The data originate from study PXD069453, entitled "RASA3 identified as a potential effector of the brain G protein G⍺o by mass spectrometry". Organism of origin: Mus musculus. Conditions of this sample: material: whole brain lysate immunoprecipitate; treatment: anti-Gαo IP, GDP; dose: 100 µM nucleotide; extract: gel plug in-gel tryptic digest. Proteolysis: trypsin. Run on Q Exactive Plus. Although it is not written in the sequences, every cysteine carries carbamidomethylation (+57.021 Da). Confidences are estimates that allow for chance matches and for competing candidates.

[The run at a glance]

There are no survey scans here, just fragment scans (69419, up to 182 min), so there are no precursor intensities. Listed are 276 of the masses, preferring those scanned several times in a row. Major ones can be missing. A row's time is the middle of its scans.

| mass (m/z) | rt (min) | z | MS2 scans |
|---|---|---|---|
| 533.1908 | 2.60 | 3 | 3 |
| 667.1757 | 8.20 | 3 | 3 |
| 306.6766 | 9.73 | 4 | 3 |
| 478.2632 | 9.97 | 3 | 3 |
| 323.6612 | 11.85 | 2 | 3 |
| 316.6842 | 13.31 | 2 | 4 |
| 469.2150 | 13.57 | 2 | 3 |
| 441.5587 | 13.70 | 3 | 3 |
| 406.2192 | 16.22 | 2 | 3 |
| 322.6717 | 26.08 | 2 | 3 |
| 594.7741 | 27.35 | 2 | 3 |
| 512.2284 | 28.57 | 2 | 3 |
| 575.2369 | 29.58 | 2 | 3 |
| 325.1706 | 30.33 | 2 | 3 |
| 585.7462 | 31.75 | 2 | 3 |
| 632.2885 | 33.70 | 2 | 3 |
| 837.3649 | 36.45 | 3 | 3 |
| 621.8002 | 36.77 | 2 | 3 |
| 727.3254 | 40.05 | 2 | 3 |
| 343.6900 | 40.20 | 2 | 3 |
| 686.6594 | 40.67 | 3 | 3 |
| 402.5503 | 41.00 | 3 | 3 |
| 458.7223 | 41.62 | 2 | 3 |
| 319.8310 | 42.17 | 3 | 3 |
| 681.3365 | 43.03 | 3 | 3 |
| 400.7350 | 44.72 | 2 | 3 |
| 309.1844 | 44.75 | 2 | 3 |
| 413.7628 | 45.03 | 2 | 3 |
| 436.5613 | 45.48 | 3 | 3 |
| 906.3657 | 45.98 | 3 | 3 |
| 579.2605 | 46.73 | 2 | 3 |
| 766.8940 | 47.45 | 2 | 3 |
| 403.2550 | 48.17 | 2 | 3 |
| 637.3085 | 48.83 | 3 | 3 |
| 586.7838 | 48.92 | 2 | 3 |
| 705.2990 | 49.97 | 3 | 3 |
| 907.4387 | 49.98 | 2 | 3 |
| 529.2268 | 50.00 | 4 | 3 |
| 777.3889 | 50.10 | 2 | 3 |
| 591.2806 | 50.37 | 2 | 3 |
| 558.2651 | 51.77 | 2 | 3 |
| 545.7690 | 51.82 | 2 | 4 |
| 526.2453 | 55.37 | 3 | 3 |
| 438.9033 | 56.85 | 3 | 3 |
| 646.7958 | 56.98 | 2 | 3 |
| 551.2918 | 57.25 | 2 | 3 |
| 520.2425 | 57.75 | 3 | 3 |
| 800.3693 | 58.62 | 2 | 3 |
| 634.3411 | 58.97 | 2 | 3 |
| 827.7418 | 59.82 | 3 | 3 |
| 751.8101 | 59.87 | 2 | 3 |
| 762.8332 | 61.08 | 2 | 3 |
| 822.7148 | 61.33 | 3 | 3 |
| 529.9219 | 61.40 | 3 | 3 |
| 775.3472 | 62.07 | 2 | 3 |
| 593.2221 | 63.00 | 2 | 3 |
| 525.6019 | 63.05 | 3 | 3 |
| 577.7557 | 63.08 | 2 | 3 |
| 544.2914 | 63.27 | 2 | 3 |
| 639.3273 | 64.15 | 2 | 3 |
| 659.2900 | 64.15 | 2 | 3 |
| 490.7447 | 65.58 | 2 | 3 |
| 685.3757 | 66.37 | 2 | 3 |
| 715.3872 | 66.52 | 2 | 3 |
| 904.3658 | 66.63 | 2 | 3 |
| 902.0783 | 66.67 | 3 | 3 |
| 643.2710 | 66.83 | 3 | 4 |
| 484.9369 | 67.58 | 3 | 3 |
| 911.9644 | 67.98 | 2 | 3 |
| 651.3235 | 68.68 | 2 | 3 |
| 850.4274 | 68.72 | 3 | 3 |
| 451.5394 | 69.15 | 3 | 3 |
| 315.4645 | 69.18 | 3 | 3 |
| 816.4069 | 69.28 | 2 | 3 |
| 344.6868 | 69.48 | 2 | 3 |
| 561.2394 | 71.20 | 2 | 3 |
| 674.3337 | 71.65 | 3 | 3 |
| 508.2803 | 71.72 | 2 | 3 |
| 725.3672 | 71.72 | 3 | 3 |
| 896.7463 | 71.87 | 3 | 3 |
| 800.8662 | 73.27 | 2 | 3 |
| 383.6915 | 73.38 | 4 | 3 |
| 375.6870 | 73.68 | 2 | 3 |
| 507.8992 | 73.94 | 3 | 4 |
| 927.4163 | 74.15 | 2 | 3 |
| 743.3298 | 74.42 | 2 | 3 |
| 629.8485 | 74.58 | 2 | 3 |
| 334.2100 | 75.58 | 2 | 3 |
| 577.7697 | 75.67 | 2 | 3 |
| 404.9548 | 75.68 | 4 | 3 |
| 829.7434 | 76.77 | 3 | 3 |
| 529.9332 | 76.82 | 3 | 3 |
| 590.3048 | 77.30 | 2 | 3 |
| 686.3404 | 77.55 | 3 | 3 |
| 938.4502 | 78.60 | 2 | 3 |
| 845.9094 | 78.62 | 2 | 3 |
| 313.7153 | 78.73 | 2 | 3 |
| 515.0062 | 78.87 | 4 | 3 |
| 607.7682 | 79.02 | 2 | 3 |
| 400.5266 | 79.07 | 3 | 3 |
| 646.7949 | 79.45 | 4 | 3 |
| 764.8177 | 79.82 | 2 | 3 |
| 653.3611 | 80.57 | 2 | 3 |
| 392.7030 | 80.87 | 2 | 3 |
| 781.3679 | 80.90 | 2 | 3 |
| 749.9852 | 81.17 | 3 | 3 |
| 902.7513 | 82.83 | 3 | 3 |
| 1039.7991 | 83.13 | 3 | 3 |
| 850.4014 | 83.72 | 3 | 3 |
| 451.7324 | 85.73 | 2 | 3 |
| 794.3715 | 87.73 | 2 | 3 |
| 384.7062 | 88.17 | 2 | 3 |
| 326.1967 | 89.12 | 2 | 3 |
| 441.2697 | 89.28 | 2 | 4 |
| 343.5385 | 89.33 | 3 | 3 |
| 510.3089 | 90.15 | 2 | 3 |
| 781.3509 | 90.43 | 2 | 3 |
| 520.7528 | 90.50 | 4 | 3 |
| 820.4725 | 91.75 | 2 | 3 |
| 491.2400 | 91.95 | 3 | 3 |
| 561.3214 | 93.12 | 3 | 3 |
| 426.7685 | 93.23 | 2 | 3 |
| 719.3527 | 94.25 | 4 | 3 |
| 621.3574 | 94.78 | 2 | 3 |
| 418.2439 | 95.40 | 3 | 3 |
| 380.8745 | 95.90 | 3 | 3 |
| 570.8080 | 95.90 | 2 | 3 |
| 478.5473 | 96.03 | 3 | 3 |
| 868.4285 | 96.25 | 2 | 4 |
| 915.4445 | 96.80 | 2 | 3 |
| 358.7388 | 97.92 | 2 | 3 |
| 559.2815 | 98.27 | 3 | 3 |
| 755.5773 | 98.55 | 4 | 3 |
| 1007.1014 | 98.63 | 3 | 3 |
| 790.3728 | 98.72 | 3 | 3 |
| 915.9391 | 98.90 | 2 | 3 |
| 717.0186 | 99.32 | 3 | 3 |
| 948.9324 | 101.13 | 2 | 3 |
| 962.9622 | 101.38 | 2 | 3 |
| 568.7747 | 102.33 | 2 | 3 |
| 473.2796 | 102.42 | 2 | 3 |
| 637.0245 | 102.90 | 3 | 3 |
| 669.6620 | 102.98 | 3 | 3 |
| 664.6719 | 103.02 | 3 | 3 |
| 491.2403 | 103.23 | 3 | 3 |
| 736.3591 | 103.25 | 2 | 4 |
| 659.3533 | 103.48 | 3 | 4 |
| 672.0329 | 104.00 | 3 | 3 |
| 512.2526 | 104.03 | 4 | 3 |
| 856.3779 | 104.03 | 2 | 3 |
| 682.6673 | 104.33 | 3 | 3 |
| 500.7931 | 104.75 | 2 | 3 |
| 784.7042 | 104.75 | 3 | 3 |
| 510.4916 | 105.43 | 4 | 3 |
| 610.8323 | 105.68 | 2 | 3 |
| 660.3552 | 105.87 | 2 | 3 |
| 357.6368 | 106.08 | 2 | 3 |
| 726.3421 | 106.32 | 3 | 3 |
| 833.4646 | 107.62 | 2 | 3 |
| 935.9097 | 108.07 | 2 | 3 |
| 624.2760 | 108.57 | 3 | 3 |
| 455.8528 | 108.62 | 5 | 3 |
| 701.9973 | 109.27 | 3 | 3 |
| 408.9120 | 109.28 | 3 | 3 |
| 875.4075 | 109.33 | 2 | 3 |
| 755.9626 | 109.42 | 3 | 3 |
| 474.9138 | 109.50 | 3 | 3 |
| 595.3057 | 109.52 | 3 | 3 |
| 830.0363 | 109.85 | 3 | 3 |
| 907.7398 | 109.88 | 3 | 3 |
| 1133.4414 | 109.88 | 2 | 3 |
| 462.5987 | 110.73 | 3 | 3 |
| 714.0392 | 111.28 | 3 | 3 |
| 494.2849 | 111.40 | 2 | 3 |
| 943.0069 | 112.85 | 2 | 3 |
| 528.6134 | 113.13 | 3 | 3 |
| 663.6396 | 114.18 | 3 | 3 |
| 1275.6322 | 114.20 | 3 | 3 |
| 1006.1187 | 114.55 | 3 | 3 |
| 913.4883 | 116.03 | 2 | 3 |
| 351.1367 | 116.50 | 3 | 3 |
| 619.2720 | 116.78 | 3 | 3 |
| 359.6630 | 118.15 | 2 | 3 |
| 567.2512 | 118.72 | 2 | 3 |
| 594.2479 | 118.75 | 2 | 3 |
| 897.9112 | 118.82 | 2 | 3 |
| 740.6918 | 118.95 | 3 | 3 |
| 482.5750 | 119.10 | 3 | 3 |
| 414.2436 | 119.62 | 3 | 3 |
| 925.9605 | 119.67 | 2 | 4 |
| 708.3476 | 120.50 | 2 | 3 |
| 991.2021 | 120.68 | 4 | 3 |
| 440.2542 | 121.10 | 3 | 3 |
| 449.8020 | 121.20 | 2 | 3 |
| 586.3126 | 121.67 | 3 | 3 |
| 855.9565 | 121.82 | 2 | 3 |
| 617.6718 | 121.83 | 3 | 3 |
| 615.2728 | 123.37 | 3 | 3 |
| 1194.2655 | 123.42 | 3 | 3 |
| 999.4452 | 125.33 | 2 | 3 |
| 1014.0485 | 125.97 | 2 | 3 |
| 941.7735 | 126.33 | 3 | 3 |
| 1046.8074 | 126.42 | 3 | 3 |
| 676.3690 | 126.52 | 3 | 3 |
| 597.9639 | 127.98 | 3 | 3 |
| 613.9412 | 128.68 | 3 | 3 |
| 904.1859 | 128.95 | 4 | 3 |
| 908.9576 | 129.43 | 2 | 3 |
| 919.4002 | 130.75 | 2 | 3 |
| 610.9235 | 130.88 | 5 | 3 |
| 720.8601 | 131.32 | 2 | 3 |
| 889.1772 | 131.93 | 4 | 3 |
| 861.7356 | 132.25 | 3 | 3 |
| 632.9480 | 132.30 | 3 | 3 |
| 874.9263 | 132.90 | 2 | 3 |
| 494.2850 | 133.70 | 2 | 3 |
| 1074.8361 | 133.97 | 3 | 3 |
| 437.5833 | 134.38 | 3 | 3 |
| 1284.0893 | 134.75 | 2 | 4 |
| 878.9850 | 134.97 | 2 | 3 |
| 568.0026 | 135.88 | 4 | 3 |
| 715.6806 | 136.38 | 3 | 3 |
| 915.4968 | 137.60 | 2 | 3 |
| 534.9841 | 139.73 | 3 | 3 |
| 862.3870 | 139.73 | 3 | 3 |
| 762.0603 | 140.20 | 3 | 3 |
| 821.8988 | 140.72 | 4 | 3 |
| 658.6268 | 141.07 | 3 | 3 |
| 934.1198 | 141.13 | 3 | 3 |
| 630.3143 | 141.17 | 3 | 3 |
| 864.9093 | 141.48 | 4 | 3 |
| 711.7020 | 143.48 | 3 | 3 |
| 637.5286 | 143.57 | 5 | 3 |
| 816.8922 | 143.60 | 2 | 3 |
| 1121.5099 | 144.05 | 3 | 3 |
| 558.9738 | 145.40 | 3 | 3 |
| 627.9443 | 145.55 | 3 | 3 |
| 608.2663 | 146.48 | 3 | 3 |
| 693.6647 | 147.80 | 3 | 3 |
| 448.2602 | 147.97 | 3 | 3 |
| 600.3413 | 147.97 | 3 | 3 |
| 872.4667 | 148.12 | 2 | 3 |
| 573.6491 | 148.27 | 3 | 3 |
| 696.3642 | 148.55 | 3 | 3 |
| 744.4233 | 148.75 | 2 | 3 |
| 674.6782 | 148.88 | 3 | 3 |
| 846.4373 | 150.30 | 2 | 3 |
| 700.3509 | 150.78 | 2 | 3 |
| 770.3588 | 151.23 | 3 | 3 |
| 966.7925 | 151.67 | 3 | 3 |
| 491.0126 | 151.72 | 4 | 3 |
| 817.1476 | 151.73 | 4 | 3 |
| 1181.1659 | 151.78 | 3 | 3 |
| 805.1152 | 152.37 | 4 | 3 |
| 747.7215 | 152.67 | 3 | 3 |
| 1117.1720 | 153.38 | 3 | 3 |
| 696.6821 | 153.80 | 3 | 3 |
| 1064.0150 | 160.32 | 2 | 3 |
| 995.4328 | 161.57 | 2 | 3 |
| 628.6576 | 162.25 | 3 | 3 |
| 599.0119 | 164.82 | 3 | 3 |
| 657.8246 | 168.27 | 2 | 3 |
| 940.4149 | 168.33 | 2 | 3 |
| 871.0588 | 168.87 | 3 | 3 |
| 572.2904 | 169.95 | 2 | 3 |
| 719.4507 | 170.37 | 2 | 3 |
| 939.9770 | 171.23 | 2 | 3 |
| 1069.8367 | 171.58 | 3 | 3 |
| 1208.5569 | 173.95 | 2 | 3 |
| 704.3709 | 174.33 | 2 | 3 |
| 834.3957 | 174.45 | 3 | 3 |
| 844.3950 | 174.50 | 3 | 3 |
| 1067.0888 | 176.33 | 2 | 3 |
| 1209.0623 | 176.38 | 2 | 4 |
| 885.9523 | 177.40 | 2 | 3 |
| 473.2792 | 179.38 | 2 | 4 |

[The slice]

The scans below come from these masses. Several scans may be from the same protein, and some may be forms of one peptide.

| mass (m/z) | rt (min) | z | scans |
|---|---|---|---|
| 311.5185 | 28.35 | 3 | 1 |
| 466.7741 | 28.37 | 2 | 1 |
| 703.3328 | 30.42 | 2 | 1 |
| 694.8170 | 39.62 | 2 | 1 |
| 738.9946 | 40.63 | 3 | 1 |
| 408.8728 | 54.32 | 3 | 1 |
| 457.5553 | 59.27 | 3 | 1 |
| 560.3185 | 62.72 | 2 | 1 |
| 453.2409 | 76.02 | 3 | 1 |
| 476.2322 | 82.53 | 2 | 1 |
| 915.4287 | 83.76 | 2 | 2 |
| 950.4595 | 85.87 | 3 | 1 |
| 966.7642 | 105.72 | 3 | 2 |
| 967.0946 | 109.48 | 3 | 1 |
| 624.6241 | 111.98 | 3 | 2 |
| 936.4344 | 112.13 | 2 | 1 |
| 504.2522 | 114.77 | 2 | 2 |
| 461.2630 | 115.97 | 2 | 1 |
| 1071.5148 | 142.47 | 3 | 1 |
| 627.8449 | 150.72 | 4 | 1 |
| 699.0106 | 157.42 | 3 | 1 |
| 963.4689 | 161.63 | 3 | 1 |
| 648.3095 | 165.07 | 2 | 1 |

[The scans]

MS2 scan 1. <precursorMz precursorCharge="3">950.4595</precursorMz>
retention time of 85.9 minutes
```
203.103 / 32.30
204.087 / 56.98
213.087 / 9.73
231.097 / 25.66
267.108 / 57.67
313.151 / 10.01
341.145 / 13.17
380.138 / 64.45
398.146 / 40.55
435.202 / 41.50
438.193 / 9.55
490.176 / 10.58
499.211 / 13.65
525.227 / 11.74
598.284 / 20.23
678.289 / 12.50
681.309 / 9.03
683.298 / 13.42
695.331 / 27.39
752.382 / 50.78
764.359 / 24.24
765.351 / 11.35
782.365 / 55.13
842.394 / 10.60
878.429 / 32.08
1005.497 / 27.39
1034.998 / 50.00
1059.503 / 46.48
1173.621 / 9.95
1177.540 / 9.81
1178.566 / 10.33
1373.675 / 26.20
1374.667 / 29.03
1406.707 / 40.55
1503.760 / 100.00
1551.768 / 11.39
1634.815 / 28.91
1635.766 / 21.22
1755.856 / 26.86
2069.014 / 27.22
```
Hits:
1) SPPDQSAVPNTPPSTPVKLEEAGDGCAK - 0.90
From: a variant or close relative of Alpha-adducin (Add1, Q9QYC0)
What each peak is: 435.202 y4, 678.289 y7, 1177.540 y11, 1373.675 y13, 1755.856 y17, 878.429 y17^2, 525.227 b5, 683.298 b7, 782.365 b8, 267.108 y5-NH3^2, 764.359 b8-H2O, 765.351 b8-NH3, 313.151 internal PNT, 341.145 internal PDQ, 499.211 internal PDQSA, 598.284 internal PDQSAV, 1374.667 y13 iso1

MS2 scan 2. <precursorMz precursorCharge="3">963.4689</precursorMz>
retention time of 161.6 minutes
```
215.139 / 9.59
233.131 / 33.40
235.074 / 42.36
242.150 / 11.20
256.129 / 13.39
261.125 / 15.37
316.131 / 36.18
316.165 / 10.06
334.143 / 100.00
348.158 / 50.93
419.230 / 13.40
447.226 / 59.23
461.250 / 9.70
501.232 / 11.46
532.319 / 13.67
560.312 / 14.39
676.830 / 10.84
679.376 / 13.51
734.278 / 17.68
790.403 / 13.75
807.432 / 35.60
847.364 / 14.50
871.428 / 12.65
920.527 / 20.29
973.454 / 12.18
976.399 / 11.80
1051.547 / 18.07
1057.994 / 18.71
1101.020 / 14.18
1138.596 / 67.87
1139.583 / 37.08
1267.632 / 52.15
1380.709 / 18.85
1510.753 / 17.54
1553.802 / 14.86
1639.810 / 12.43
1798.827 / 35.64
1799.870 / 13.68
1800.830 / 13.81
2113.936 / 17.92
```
Hits:
1) VSM[Oxidation]ILQSPAFCEELESMIQEQFKK - 0.99
From: Alpha-adducin (Add1, Q9QYC0)
What each peak is: 679.376 y5, 807.432 y6, 920.527 y7, 1051.547 y8, 1138.596 y9, 1267.632 y10, 1380.709 y11, 1798.827 y14, 973.454 y15^2, 1101.020 y18^2, 334.143 b3, 447.226 b4, 560.312 b5, 790.403 y6-NH3, 316.131 b3-H2O, 419.230 a4, 532.319 a5, 233.131 internal M[Oxidation]I-CO, 235.074 internal SM[Oxidation], 242.150 internal LQ, 256.129 internal SPA, 261.125 internal M[Oxidation]I, 316.165 internal PAF, 348.158 internal SM[Oxidation]I, 734.278 internal PAFCEE

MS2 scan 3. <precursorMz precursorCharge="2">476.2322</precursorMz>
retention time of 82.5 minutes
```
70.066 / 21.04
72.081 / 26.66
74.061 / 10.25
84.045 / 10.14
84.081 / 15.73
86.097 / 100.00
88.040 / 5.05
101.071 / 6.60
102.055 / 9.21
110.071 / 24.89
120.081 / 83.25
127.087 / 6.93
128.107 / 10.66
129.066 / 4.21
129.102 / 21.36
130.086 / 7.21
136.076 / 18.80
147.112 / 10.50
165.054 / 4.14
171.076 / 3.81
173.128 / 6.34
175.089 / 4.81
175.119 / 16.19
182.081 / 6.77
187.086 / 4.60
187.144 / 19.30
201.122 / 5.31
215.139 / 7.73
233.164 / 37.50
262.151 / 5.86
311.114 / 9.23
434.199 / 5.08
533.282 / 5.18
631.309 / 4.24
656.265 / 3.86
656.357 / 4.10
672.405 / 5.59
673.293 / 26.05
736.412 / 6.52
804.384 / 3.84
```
Hits: no reliable match

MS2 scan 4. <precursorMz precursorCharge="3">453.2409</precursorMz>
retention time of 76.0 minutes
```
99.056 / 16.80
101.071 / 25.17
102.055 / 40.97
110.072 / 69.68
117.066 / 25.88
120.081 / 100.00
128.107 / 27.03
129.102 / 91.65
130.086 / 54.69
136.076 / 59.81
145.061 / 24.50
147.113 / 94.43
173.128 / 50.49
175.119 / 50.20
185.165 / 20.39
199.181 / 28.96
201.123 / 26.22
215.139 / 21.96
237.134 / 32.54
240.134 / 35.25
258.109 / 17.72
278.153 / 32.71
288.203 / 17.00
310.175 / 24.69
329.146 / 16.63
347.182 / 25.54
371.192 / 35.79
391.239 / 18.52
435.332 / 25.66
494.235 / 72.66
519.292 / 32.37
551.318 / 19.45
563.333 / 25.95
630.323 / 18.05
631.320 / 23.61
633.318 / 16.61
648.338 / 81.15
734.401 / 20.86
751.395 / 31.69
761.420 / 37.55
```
Hits:
1) HVQELAEQLYK - 0.99
From: Myotubularin-related protein 5 (Sbf1, Q6ZPE2)
What each peak is: 147.113 y1, 310.175 y2, 551.318 y4, 751.395 y6, 237.134 b2, 494.235 b4, 129.102 y1-H2O, 130.086 y1-NH3, 347.182 b3-H2O, 329.146 internal AEQ, 371.192 internal QEL, 101.071 imm(Q), 102.055 imm(E), 110.072 imm(H), 136.076 imm(Y)

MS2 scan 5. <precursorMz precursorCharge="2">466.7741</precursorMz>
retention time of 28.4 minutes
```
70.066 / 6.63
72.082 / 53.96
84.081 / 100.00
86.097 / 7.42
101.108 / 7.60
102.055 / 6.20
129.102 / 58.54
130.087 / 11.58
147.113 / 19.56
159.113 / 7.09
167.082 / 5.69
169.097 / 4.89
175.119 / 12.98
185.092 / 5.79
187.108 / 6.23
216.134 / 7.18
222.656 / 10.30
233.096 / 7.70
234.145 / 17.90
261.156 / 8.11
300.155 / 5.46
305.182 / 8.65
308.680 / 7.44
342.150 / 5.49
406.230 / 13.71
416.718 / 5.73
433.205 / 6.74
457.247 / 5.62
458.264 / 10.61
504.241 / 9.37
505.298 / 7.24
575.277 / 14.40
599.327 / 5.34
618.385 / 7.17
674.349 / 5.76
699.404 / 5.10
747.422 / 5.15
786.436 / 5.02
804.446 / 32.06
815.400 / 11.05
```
Hits:
1) KGELVTASK - 0.99
From: a variant or close relative of Alpha-adducin (Add1, Q9QYC0)
What each peak is: 147.113 y1, 234.145 y2, 305.182 y3, 406.230 y4, 505.298 y5, 618.385 y6, 747.422 y7, 804.446 y8, 699.404 b7, 786.436 b8, 129.102 y1-H2O, 130.087 y1-NH3, 216.134 y2-H2O, 169.097 b2-NH3, 101.108 a1, 458.264 prec-NH3^2, 300.155 internal GEL, 72.082 imm(V), 84.081 imm(K-NH3), 86.097 imm(L/I), 102.055 imm(E)

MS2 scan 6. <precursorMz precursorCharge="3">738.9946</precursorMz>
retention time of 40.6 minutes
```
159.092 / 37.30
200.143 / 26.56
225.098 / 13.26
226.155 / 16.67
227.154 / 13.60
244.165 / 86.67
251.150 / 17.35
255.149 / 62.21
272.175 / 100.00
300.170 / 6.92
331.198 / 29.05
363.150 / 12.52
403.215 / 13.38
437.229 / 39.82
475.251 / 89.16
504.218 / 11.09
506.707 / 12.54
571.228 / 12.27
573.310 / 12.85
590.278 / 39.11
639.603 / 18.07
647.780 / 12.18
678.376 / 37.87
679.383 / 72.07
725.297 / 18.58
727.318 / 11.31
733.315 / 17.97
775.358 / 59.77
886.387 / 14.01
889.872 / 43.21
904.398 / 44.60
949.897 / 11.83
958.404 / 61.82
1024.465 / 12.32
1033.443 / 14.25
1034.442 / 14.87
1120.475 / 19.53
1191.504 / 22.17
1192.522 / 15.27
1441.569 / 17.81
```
Hits:
1) WLHSGRGDDASEEGQN[Deamidated]GSSPK - 0.98
From: Alpha-adducin (Add1, Q9QYC0)
What each peak is: 244.165 y2, 331.198 y3, 475.251 y5, 590.278 y6, 775.358 y8, 904.398 y9, 1033.443 y10, 1120.475 y11, 1191.504 y12, 889.872 y18^2, 958.404 y19^2, 300.170 b2, 437.229 b3, 1024.465 b9, 226.155 y2-H2O, 886.387 y9-H2O, 949.897 y19-NH3^2, 504.218 b9-NH3^2, 647.780 b12-NH3^2, 272.175 a2, 733.315 prec-NH3^3, 225.098 internal HS, 251.150 internal LH, 159.092 imm(W), 1034.442 y10 iso1

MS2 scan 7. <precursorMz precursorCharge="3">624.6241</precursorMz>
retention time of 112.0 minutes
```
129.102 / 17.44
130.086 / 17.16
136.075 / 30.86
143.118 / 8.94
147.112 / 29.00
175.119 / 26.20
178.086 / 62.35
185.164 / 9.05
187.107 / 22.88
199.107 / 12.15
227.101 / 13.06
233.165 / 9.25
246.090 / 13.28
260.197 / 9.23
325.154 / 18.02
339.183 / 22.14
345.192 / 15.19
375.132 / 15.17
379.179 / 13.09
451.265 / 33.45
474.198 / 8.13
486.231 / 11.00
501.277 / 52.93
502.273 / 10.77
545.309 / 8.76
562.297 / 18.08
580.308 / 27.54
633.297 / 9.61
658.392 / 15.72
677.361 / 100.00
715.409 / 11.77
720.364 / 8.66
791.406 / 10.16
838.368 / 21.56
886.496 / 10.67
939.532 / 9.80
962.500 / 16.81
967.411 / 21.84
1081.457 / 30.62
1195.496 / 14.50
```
Hits:
1) [Acetyl]-YFDRVDENNPEYLR - 0.75
From: Alpha-adducin (Add1, Q9QYC0), if the peptide is right
What each peak is: 175.119 y1, 451.265 y3, 580.308 y4, 677.361 y5, 339.183 y5^2, 791.406 y6, 838.368 b6, 967.411 b7, 1081.457 b8, 1195.496 b9, 562.297 y4-H2O, 178.086 a1, 325.154 a2, 199.107 internal PE-CO, 227.101 internal PE, 486.231 internal DRVD, 136.075 imm(Y)

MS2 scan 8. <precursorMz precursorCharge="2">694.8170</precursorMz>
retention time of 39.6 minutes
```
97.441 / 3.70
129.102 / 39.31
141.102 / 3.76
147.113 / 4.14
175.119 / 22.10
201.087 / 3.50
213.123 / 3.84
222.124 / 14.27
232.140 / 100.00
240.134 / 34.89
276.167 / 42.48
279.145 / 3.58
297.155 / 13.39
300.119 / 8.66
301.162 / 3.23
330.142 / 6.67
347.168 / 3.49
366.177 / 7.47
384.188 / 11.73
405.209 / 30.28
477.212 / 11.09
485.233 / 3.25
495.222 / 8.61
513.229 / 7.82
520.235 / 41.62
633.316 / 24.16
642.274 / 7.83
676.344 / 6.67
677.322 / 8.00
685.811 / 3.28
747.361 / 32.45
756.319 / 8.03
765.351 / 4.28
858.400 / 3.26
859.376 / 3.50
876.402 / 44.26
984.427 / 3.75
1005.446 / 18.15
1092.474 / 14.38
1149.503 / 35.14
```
Hits:
1) [Gln->pyro-Glu]-QKGSEENLDETR - 0.99
From: Alpha-adducin (Add1, Q9QYC0)
What each peak is: 175.119 y1, 276.167 y2, 405.209 y3, 520.235 y4, 633.316 y5, 747.361 y6, 876.402 y7, 1005.446 y8, 1092.474 y9, 1149.503 y10, 240.134 b2, 297.155 b3, 384.188 b4, 513.229 b5, 642.274 b6, 756.319 b7, 984.427 b9, 858.400 y7-H2O, 859.376 y7-NH3, 222.124 b2-H2O, 279.145 b3-H2O, 366.177 b4-H2O, 495.222 b5-H2O, 485.233 a5, 685.811 prec-H2O^2

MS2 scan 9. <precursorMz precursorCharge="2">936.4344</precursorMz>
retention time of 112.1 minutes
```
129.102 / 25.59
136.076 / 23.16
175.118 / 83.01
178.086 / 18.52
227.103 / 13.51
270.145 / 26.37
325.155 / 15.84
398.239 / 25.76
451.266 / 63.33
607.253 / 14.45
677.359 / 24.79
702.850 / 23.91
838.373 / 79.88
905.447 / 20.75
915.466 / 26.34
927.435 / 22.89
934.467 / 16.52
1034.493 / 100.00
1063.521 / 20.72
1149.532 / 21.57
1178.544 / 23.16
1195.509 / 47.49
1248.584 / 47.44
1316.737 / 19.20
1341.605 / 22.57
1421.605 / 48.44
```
Hits:
1) [Acetyl]-YFDRVDENNPEYLR - 0.85
From: Alpha-adducin (Add1, Q9QYC0)
What each peak is: 175.118 y1, 451.266 y3, 677.359 y5, 905.447 y7, 1034.493 y8, 1149.532 y9, 1248.584 y10, 702.850 y11^2, 838.373 b6, 1195.509 b9, 1421.605 b11, 607.253 b4-NH3, 178.086 a1, 325.155 a2, 927.435 prec-H2O^2, 227.103 internal PE, 136.076 imm(Y)

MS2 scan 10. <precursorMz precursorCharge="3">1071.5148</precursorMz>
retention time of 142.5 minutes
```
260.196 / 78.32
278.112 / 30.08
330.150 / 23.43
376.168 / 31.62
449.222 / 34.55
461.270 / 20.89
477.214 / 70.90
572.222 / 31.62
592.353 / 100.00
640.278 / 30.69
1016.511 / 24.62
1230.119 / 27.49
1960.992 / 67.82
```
Hits:
1) TPMFYNYTYAPEDTEVLRPYSNVSNLK - 0.90
From: Myotubularin-related protein 5 (Sbf1, Q6ZPE2)
What each peak is: 260.196 y2, 461.270 y4, 1960.992 y17, 1016.511 y18^2, 330.150 b3, 477.214 b4, 640.278 b5, 449.222 a4, 278.112 internal YN, 376.168 internal PMF, 572.222 internal PEDTE

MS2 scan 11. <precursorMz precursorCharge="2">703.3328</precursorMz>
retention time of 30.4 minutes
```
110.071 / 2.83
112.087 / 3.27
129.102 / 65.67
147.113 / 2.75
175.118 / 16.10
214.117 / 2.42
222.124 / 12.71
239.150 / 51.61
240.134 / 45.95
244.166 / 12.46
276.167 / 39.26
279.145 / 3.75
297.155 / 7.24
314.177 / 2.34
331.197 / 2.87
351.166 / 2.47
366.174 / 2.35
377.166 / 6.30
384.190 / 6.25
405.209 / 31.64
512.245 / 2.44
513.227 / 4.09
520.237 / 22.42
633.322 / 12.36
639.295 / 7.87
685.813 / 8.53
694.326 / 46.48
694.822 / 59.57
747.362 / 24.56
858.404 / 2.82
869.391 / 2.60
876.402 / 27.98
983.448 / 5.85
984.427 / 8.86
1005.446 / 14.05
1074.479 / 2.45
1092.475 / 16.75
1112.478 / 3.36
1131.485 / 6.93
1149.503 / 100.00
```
Relative to scan 8, the neutral mass is about 17.03 Da heavier. Shared peaks include scan 8's y3, y4, y5, y6, y7, y8, y9 and y10.
Hits:
1) QKGSEENLDETR - 0.99
From: Alpha-adducin (Add1, Q9QYC0)
What each peak is: 175.118 y1, 276.167 y2, 405.209 y3, 520.237 y4, 633.322 y5, 747.362 y6, 876.402 y7, 1005.446 y8, 1092.475 y9, 1149.503 y10, 639.295 y11^2, 314.177 b3, 858.404 y7-H2O, 1074.479 y9-H2O, 1131.485 y10-H2O, 239.150 b2-H2O, 240.134 b2-NH3, 297.155 b3-NH3, 384.190 b4-NH3, 512.245 b5-H2O, 513.227 b5-NH3, 869.391 b8-NH3, 983.448 b9-H2O, 984.427 b9-NH3, 1112.478 b10-H2O, 694.326 prec-H2O^2, 694.822 prec-NH3^2, 112.087 imm(R-NH3)

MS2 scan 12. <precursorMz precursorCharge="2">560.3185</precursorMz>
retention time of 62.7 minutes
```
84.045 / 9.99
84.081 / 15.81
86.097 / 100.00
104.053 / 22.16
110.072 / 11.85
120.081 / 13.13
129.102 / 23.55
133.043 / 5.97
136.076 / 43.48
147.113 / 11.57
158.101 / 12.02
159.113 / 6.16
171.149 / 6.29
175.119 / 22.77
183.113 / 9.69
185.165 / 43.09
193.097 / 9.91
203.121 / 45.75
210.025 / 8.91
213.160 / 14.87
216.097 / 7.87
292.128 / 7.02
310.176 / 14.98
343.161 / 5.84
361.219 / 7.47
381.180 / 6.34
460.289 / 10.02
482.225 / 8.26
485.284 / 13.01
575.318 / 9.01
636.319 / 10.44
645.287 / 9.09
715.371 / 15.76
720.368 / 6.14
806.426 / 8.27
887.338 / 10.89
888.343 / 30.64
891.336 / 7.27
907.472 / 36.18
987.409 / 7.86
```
Hits:
1) IVTGLSESSVK - 0.90
From: a variant or close relative of Armadillo repeat-containing protein 8 (Armc8, Q9DBR3)
What each peak is: 147.113 y1, 636.319 y6, 806.426 y8, 907.472 y9, 213.160 b2, 129.102 y1-H2O, 185.165 a2, 84.045 imm(E-H2O), 84.081 imm(K-NH3), 86.097 imm(L/I)

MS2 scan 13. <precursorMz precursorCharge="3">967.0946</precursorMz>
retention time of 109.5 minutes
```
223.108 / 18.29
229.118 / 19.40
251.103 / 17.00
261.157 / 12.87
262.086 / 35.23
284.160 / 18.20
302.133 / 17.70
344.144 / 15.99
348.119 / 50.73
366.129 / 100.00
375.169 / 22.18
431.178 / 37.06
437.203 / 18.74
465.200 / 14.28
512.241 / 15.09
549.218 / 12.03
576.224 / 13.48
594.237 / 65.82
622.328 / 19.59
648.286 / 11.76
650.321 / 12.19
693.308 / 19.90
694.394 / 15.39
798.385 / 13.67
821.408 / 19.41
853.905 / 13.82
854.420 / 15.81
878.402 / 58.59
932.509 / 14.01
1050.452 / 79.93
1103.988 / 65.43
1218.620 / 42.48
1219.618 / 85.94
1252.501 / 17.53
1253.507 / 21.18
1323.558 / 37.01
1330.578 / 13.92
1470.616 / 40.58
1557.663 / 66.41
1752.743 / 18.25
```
Hits: none found

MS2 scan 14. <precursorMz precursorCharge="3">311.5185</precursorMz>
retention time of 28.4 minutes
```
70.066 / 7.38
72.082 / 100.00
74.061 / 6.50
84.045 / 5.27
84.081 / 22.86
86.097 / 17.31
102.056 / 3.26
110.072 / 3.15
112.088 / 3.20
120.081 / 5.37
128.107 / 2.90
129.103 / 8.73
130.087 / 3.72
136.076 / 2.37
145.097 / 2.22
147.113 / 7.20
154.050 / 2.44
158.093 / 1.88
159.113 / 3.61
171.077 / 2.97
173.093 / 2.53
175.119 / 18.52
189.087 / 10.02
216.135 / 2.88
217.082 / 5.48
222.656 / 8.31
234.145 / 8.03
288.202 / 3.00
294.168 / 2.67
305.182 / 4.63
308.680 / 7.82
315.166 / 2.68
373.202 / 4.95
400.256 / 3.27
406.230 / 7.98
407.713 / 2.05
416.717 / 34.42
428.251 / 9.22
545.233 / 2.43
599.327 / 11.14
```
The same neutral mass as scan 5, at another charge and at about the same time. The peaks in common include scan 5's y1, y2, y3 and y4.
Hits:
1) KGELVTASK - 0.99
From: a variant or close relative of Alpha-adducin (Add1, Q9QYC0)
What each peak is: 147.113 y1, 74.061 y1^2, 234.145 y2, 305.182 y3, 406.230 y4, 315.166 b3, 428.251 b4, 129.103 y1-H2O, 130.087 y1-NH3, 216.135 y2-H2O, 400.256 a4, 145.097 internal TA-CO, 173.093 internal TA, 72.082 imm(V), 84.045 imm(E-H2O), 84.081 imm(K-NH3), 86.097 imm(L/I), 102.056 imm(E)

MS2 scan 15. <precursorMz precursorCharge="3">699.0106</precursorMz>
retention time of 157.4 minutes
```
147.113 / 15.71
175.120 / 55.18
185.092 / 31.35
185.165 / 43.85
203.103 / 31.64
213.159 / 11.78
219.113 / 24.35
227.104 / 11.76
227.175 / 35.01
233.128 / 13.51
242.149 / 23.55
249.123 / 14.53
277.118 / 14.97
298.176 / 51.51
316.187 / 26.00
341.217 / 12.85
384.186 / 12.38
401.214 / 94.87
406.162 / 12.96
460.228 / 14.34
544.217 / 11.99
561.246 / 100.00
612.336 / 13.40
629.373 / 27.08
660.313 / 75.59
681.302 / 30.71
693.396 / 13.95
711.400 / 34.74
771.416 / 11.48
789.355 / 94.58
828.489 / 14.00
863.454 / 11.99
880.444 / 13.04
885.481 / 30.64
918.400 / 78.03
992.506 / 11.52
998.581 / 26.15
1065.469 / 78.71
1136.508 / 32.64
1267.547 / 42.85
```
Hits:
1) TTLVAGSVVMAFEEVCPER - 0.99
From: AP-3 complex subunit beta-2 (Ap3b2, Q9JME5)
What each peak is: 175.120 y1, 401.214 y3, 561.246 y4, 660.313 y5, 789.355 y6, 918.400 y7, 1065.469 y8, 1136.508 y9, 1267.547 y10, 203.103 b2, 316.187 b3, 828.489 b9, 384.186 y3-NH3, 544.217 y4-NH3, 185.092 b2-H2O, 298.176 b3-H2O, 612.336 b7-H2O, 711.400 b8-H2O, 185.165 internal LV-CO, 213.159 internal LV, 219.113 internal AF, 227.104 internal PE, 249.123 internal FE-CO, 277.118 internal FE, 341.217 internal LVAG, 406.162 internal FEE

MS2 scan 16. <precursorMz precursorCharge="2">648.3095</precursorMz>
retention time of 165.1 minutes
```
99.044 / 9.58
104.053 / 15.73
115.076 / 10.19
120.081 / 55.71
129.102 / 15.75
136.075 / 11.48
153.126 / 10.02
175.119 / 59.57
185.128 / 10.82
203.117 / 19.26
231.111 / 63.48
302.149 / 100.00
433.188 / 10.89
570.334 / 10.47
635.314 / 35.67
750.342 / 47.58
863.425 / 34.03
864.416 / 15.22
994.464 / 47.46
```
Hits:
1) [Delta:H(2)C(2)]-FGAMLDMLTDR - 0.85
From: CDP-diacylglycerol--inositol 3-phosphatidyltransferase (Cdipt, Q8VDP6)
What each peak is: 175.119 y1, 635.314 y5, 750.342 y6, 863.425 y7, 994.464 y8, 231.111 b2, 302.149 b3, 433.188 b4, 203.117 a2, 104.053 imm(M), 120.081 imm(F)

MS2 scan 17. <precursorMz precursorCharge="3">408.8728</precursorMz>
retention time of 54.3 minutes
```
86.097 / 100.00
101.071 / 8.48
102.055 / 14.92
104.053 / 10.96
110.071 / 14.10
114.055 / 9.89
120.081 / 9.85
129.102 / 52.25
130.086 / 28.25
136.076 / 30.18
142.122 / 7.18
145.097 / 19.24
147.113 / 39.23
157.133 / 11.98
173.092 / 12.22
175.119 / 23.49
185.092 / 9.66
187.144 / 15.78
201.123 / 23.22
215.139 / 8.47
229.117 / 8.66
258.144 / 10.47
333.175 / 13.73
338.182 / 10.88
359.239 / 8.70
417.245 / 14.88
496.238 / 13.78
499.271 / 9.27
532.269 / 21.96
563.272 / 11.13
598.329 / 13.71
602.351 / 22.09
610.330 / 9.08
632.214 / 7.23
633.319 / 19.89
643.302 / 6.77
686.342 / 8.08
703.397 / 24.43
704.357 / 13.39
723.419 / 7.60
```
Hits:
1) VNRLDMYGEK - 0.99
From: AP-3 complex subunit mu-2 (Ap3m2, Q8R2R9) (or a close relative)
What each peak is: 147.113 y1, 333.175 y3, 496.238 y4, 563.272 y9^2, 598.329 b5, 129.102 y1-H2O, 130.086 y1-NH3, 258.144 y2-H2O, 86.097 imm(L/I), 102.055 imm(E), 104.053 imm(M), 136.076 imm(Y)

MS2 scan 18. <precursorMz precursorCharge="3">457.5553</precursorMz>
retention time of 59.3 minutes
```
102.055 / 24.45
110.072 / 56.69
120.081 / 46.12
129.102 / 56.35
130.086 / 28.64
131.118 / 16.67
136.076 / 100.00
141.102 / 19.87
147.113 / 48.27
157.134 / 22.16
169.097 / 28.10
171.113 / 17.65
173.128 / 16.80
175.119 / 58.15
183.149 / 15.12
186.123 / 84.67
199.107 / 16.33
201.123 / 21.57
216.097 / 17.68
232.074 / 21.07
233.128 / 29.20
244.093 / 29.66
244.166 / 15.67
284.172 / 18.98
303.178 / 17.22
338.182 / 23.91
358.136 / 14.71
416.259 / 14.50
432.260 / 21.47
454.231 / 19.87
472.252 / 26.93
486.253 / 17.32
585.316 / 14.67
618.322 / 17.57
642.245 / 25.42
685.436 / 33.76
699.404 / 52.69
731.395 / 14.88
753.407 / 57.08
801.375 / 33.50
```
Hits:
1) NENPYPAVAMHK - 0.99
From: Myotubularin-related protein 5 (Sbf1, Q6ZPE2)
What each peak is: 147.113 y1, 284.172 y2, 486.253 y4, 585.316 y5, 753.407 y7, 244.093 b2, 358.136 b3, 129.102 y1-H2O, 130.086 y1-NH3, 216.097 a2, 102.055 imm(E), 110.072 imm(H), 136.076 imm(Y)

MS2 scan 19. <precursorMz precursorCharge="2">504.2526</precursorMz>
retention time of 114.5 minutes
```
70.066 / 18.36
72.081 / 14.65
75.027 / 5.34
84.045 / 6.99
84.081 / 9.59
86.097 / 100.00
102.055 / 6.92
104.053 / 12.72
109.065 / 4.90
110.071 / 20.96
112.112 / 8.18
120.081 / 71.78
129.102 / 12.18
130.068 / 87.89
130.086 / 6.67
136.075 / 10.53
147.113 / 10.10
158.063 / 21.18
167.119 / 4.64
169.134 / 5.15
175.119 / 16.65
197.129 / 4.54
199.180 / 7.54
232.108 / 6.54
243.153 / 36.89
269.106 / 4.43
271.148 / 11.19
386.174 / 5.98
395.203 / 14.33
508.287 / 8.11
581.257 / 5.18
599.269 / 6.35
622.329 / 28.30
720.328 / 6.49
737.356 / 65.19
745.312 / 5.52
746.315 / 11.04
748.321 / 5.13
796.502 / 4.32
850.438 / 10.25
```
Hits:
1) [Delta:H(2)C(2)]-MLDNLGYR - 0.85
From: Alpha-adducin (Add1, Q9QYC0) (or a close relative)
What each peak is: 175.119 y1, 395.203 y3, 508.287 y4, 622.329 y5, 737.356 y6, 850.438 y7, 158.063 b1, 271.148 b2, 386.174 b3, 720.328 y6-NH3, 130.068 a1, 243.153 a2, 86.097 imm(L/I), 104.053 imm(M), 136.075 imm(Y)

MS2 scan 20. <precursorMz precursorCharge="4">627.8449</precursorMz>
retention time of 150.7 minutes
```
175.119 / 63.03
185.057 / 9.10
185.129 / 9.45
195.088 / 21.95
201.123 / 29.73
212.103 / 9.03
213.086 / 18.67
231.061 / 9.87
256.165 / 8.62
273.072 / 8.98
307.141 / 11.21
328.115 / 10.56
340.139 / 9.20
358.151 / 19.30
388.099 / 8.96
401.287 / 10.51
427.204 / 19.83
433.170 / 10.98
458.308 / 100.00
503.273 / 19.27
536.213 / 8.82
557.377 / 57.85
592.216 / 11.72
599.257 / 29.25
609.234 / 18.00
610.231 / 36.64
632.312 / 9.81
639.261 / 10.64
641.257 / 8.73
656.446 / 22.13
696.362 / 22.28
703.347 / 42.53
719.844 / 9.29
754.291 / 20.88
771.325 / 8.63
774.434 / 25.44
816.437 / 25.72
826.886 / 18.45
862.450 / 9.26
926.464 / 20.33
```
Hits: unassigned

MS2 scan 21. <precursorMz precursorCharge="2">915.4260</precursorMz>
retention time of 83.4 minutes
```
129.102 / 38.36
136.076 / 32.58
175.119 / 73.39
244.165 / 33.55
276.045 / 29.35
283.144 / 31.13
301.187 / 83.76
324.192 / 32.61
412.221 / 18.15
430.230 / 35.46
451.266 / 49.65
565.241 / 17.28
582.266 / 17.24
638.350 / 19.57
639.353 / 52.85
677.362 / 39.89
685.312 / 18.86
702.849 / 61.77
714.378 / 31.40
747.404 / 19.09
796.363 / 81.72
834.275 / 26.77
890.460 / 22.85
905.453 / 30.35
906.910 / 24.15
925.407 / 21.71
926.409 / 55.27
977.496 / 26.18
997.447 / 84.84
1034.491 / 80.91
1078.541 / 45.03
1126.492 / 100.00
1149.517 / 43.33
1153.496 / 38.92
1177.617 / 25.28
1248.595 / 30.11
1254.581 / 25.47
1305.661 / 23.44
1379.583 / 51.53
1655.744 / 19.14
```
Against scan 9, this peptide measures about 42.02 Da lighter. Recurring here: that scan's y1, y3, y5, y7, y8, y9, y10 and y11^2. Moved by the same mass: that scan's b6 to 796.363, b9 to 1153.496, b11 to 1379.583.
Hits:
1) YFDRVDENNPEYLR - 0.99
From: Alpha-adducin (Add1, Q9QYC0)
What each peak is: 175.119 y1, 451.266 y3, 677.362 y5, 905.453 y7, 1034.491 y8, 1149.517 y9, 1248.595 y10, 702.849 y11^2, 582.266 b4, 796.363 b6, 925.407 b7, 1153.496 b9, 1379.583 b11, 1655.744 b13, 565.241 b4-NH3, 283.144 a2, 906.910 prec-NH3^2, 136.076 imm(Y)

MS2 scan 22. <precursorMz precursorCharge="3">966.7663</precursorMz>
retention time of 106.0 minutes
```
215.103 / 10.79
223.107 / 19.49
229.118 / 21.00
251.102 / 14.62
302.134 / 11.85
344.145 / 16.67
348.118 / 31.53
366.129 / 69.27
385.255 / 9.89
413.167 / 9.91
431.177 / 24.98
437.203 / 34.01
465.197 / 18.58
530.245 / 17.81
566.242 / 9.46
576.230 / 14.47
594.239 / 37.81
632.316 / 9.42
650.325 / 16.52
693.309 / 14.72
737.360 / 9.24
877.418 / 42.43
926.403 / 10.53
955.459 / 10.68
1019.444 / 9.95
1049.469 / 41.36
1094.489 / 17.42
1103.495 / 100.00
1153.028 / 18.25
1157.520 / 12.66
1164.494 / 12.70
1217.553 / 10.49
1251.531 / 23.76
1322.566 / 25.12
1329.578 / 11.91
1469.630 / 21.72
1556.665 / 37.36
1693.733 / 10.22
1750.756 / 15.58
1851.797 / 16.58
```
Hits:
1) YSDVEVPASVTGHSFASDGDSGTCSPLR - 0.99
From: Alpha-adducin (Add1, Q9QYC0)
What each peak is: 385.255 y3, 632.316 y5, 877.418 y8, 1049.469 y10, 1164.494 y11, 1251.531 y12, 1322.566 y13, 1469.630 y14, 1556.665 y15, 1693.733 y16, 1750.756 y17, 1851.797 y18, 926.403 y18^2, 1019.444 y20^2, 1103.495 y22^2, 1153.028 y23^2, 1217.553 y24^2, 251.102 b2, 366.129 b3, 465.197 b4, 594.239 b5, 693.309 b6, 1094.489 y22-H2O^2, 348.118 b3-H2O, 576.230 b5-H2O, 223.107 a2, 437.203 a4, 566.242 a5, 215.103 internal DV, 229.118 internal VE, 302.134 internal SDV, 344.145 internal DVE, 431.177 internal SDVE

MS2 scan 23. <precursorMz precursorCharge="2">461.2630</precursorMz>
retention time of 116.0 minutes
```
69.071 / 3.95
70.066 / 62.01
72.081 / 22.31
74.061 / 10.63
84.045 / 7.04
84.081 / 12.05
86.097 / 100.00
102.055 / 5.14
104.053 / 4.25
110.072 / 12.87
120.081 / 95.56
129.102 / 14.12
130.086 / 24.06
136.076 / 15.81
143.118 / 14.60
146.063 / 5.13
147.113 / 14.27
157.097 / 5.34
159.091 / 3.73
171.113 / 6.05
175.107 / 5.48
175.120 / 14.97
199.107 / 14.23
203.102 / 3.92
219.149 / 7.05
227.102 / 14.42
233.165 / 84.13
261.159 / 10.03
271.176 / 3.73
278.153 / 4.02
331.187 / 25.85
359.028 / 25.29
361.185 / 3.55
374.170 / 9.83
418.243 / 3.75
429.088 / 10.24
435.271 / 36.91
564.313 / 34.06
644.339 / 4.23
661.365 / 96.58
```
Hits:
1) FIPEFIR - 0.65
From: Dolichol-phosphate mannosyltransferase subunit 1 (Dpm1, O70152), if the peptide is right
What each peak is: 175.120 y1, 435.271 y3, 564.313 y4, 661.365 y5, 331.187 y5^2, 261.159 b2, 271.176 y2-NH3, 418.243 y3-NH3, 644.339 y5-NH3, 233.165 a2, 199.107 internal PE-CO, 227.102 internal PE, 374.170 internal PEF, 70.066 imm(P), 84.045 imm(E-H2O), 86.097 imm(L/I), 102.055 imm(E), 120.081 imm(F)

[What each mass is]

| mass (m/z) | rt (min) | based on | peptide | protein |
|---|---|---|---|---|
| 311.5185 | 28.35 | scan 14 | KGELVTASK | a variant or close relative of Add1 |
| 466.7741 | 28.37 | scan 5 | KGELVTASK | a variant or close relative of Add1 |
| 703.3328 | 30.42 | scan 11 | QKGSEENLDETR | Add1 |
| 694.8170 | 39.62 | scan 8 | [Gln->pyro-Glu]-QKGSEENLDETR | Add1 |
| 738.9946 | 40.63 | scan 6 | WLHSGRGDDASEEGQN[Deamidated]GSSPK | Add1 |
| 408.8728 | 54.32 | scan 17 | VNRLDMYGEK | Ap3m2 (or a close relative) |
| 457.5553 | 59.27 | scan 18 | NENPYPAVAMHK | Sbf1 |
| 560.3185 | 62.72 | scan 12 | IVTGLSESSVK | a variant or close relative of Armc8 |
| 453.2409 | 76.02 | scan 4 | HVQELAEQLYK | Sbf1 |
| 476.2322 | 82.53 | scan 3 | unknown | - |
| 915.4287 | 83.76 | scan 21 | YFDRVDENNPEYLR | Add1 |
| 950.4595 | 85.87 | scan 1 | SPPDQSAVPNTPPSTPVKLEEAGDGCAK | a variant or close relative of Add1 |
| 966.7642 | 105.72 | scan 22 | YSDVEVPASVTGHSFASDGDSGTCSPLR | Add1 |
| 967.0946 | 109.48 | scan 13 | unknown | - |
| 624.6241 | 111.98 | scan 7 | [Acetyl]-YFDRVDENNPEYLR (uncertain) | Add1, if the peptide is right |
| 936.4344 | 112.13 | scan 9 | [Acetyl]-YFDRVDENNPEYLR | Add1 |
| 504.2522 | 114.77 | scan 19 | [Delta:H(2)C(2)]-MLDNLGYR | Add1 (or a close relative) |
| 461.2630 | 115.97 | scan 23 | FIPEFIR (uncertain) | Dpm1, if the peptide is right |
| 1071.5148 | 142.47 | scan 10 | TPMFYNYTYAPEDTEVLRPYSNVSNLK | Sbf1 |
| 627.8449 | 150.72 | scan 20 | unknown | - |
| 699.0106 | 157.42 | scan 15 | TTLVAGSVVMAFEEVCPER | Ap3b2 |
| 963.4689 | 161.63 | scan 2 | VSM[Oxidation]ILQSPAFCEELESMIQEQFKK | Add1 |
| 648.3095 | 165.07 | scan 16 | [Delta:H(2)C(2)]-FGAMLDMLTDR | Cdipt |

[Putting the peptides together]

- Scans 1, 2, 5, 6, 8, 9, 11, 14, 19, 21 and 22: 8 peptides of Alpha-adducin (Add1, Q9QYC0) or of its close relatives. Scan 7 may belong here too.
- Scans 4, 10 and 18: 3 peptides of Myotubularin-related protein 5 (Sbf1, Q6ZPE2). These scans cover residues 466-488 and 1564-1590 of its 1867 residues.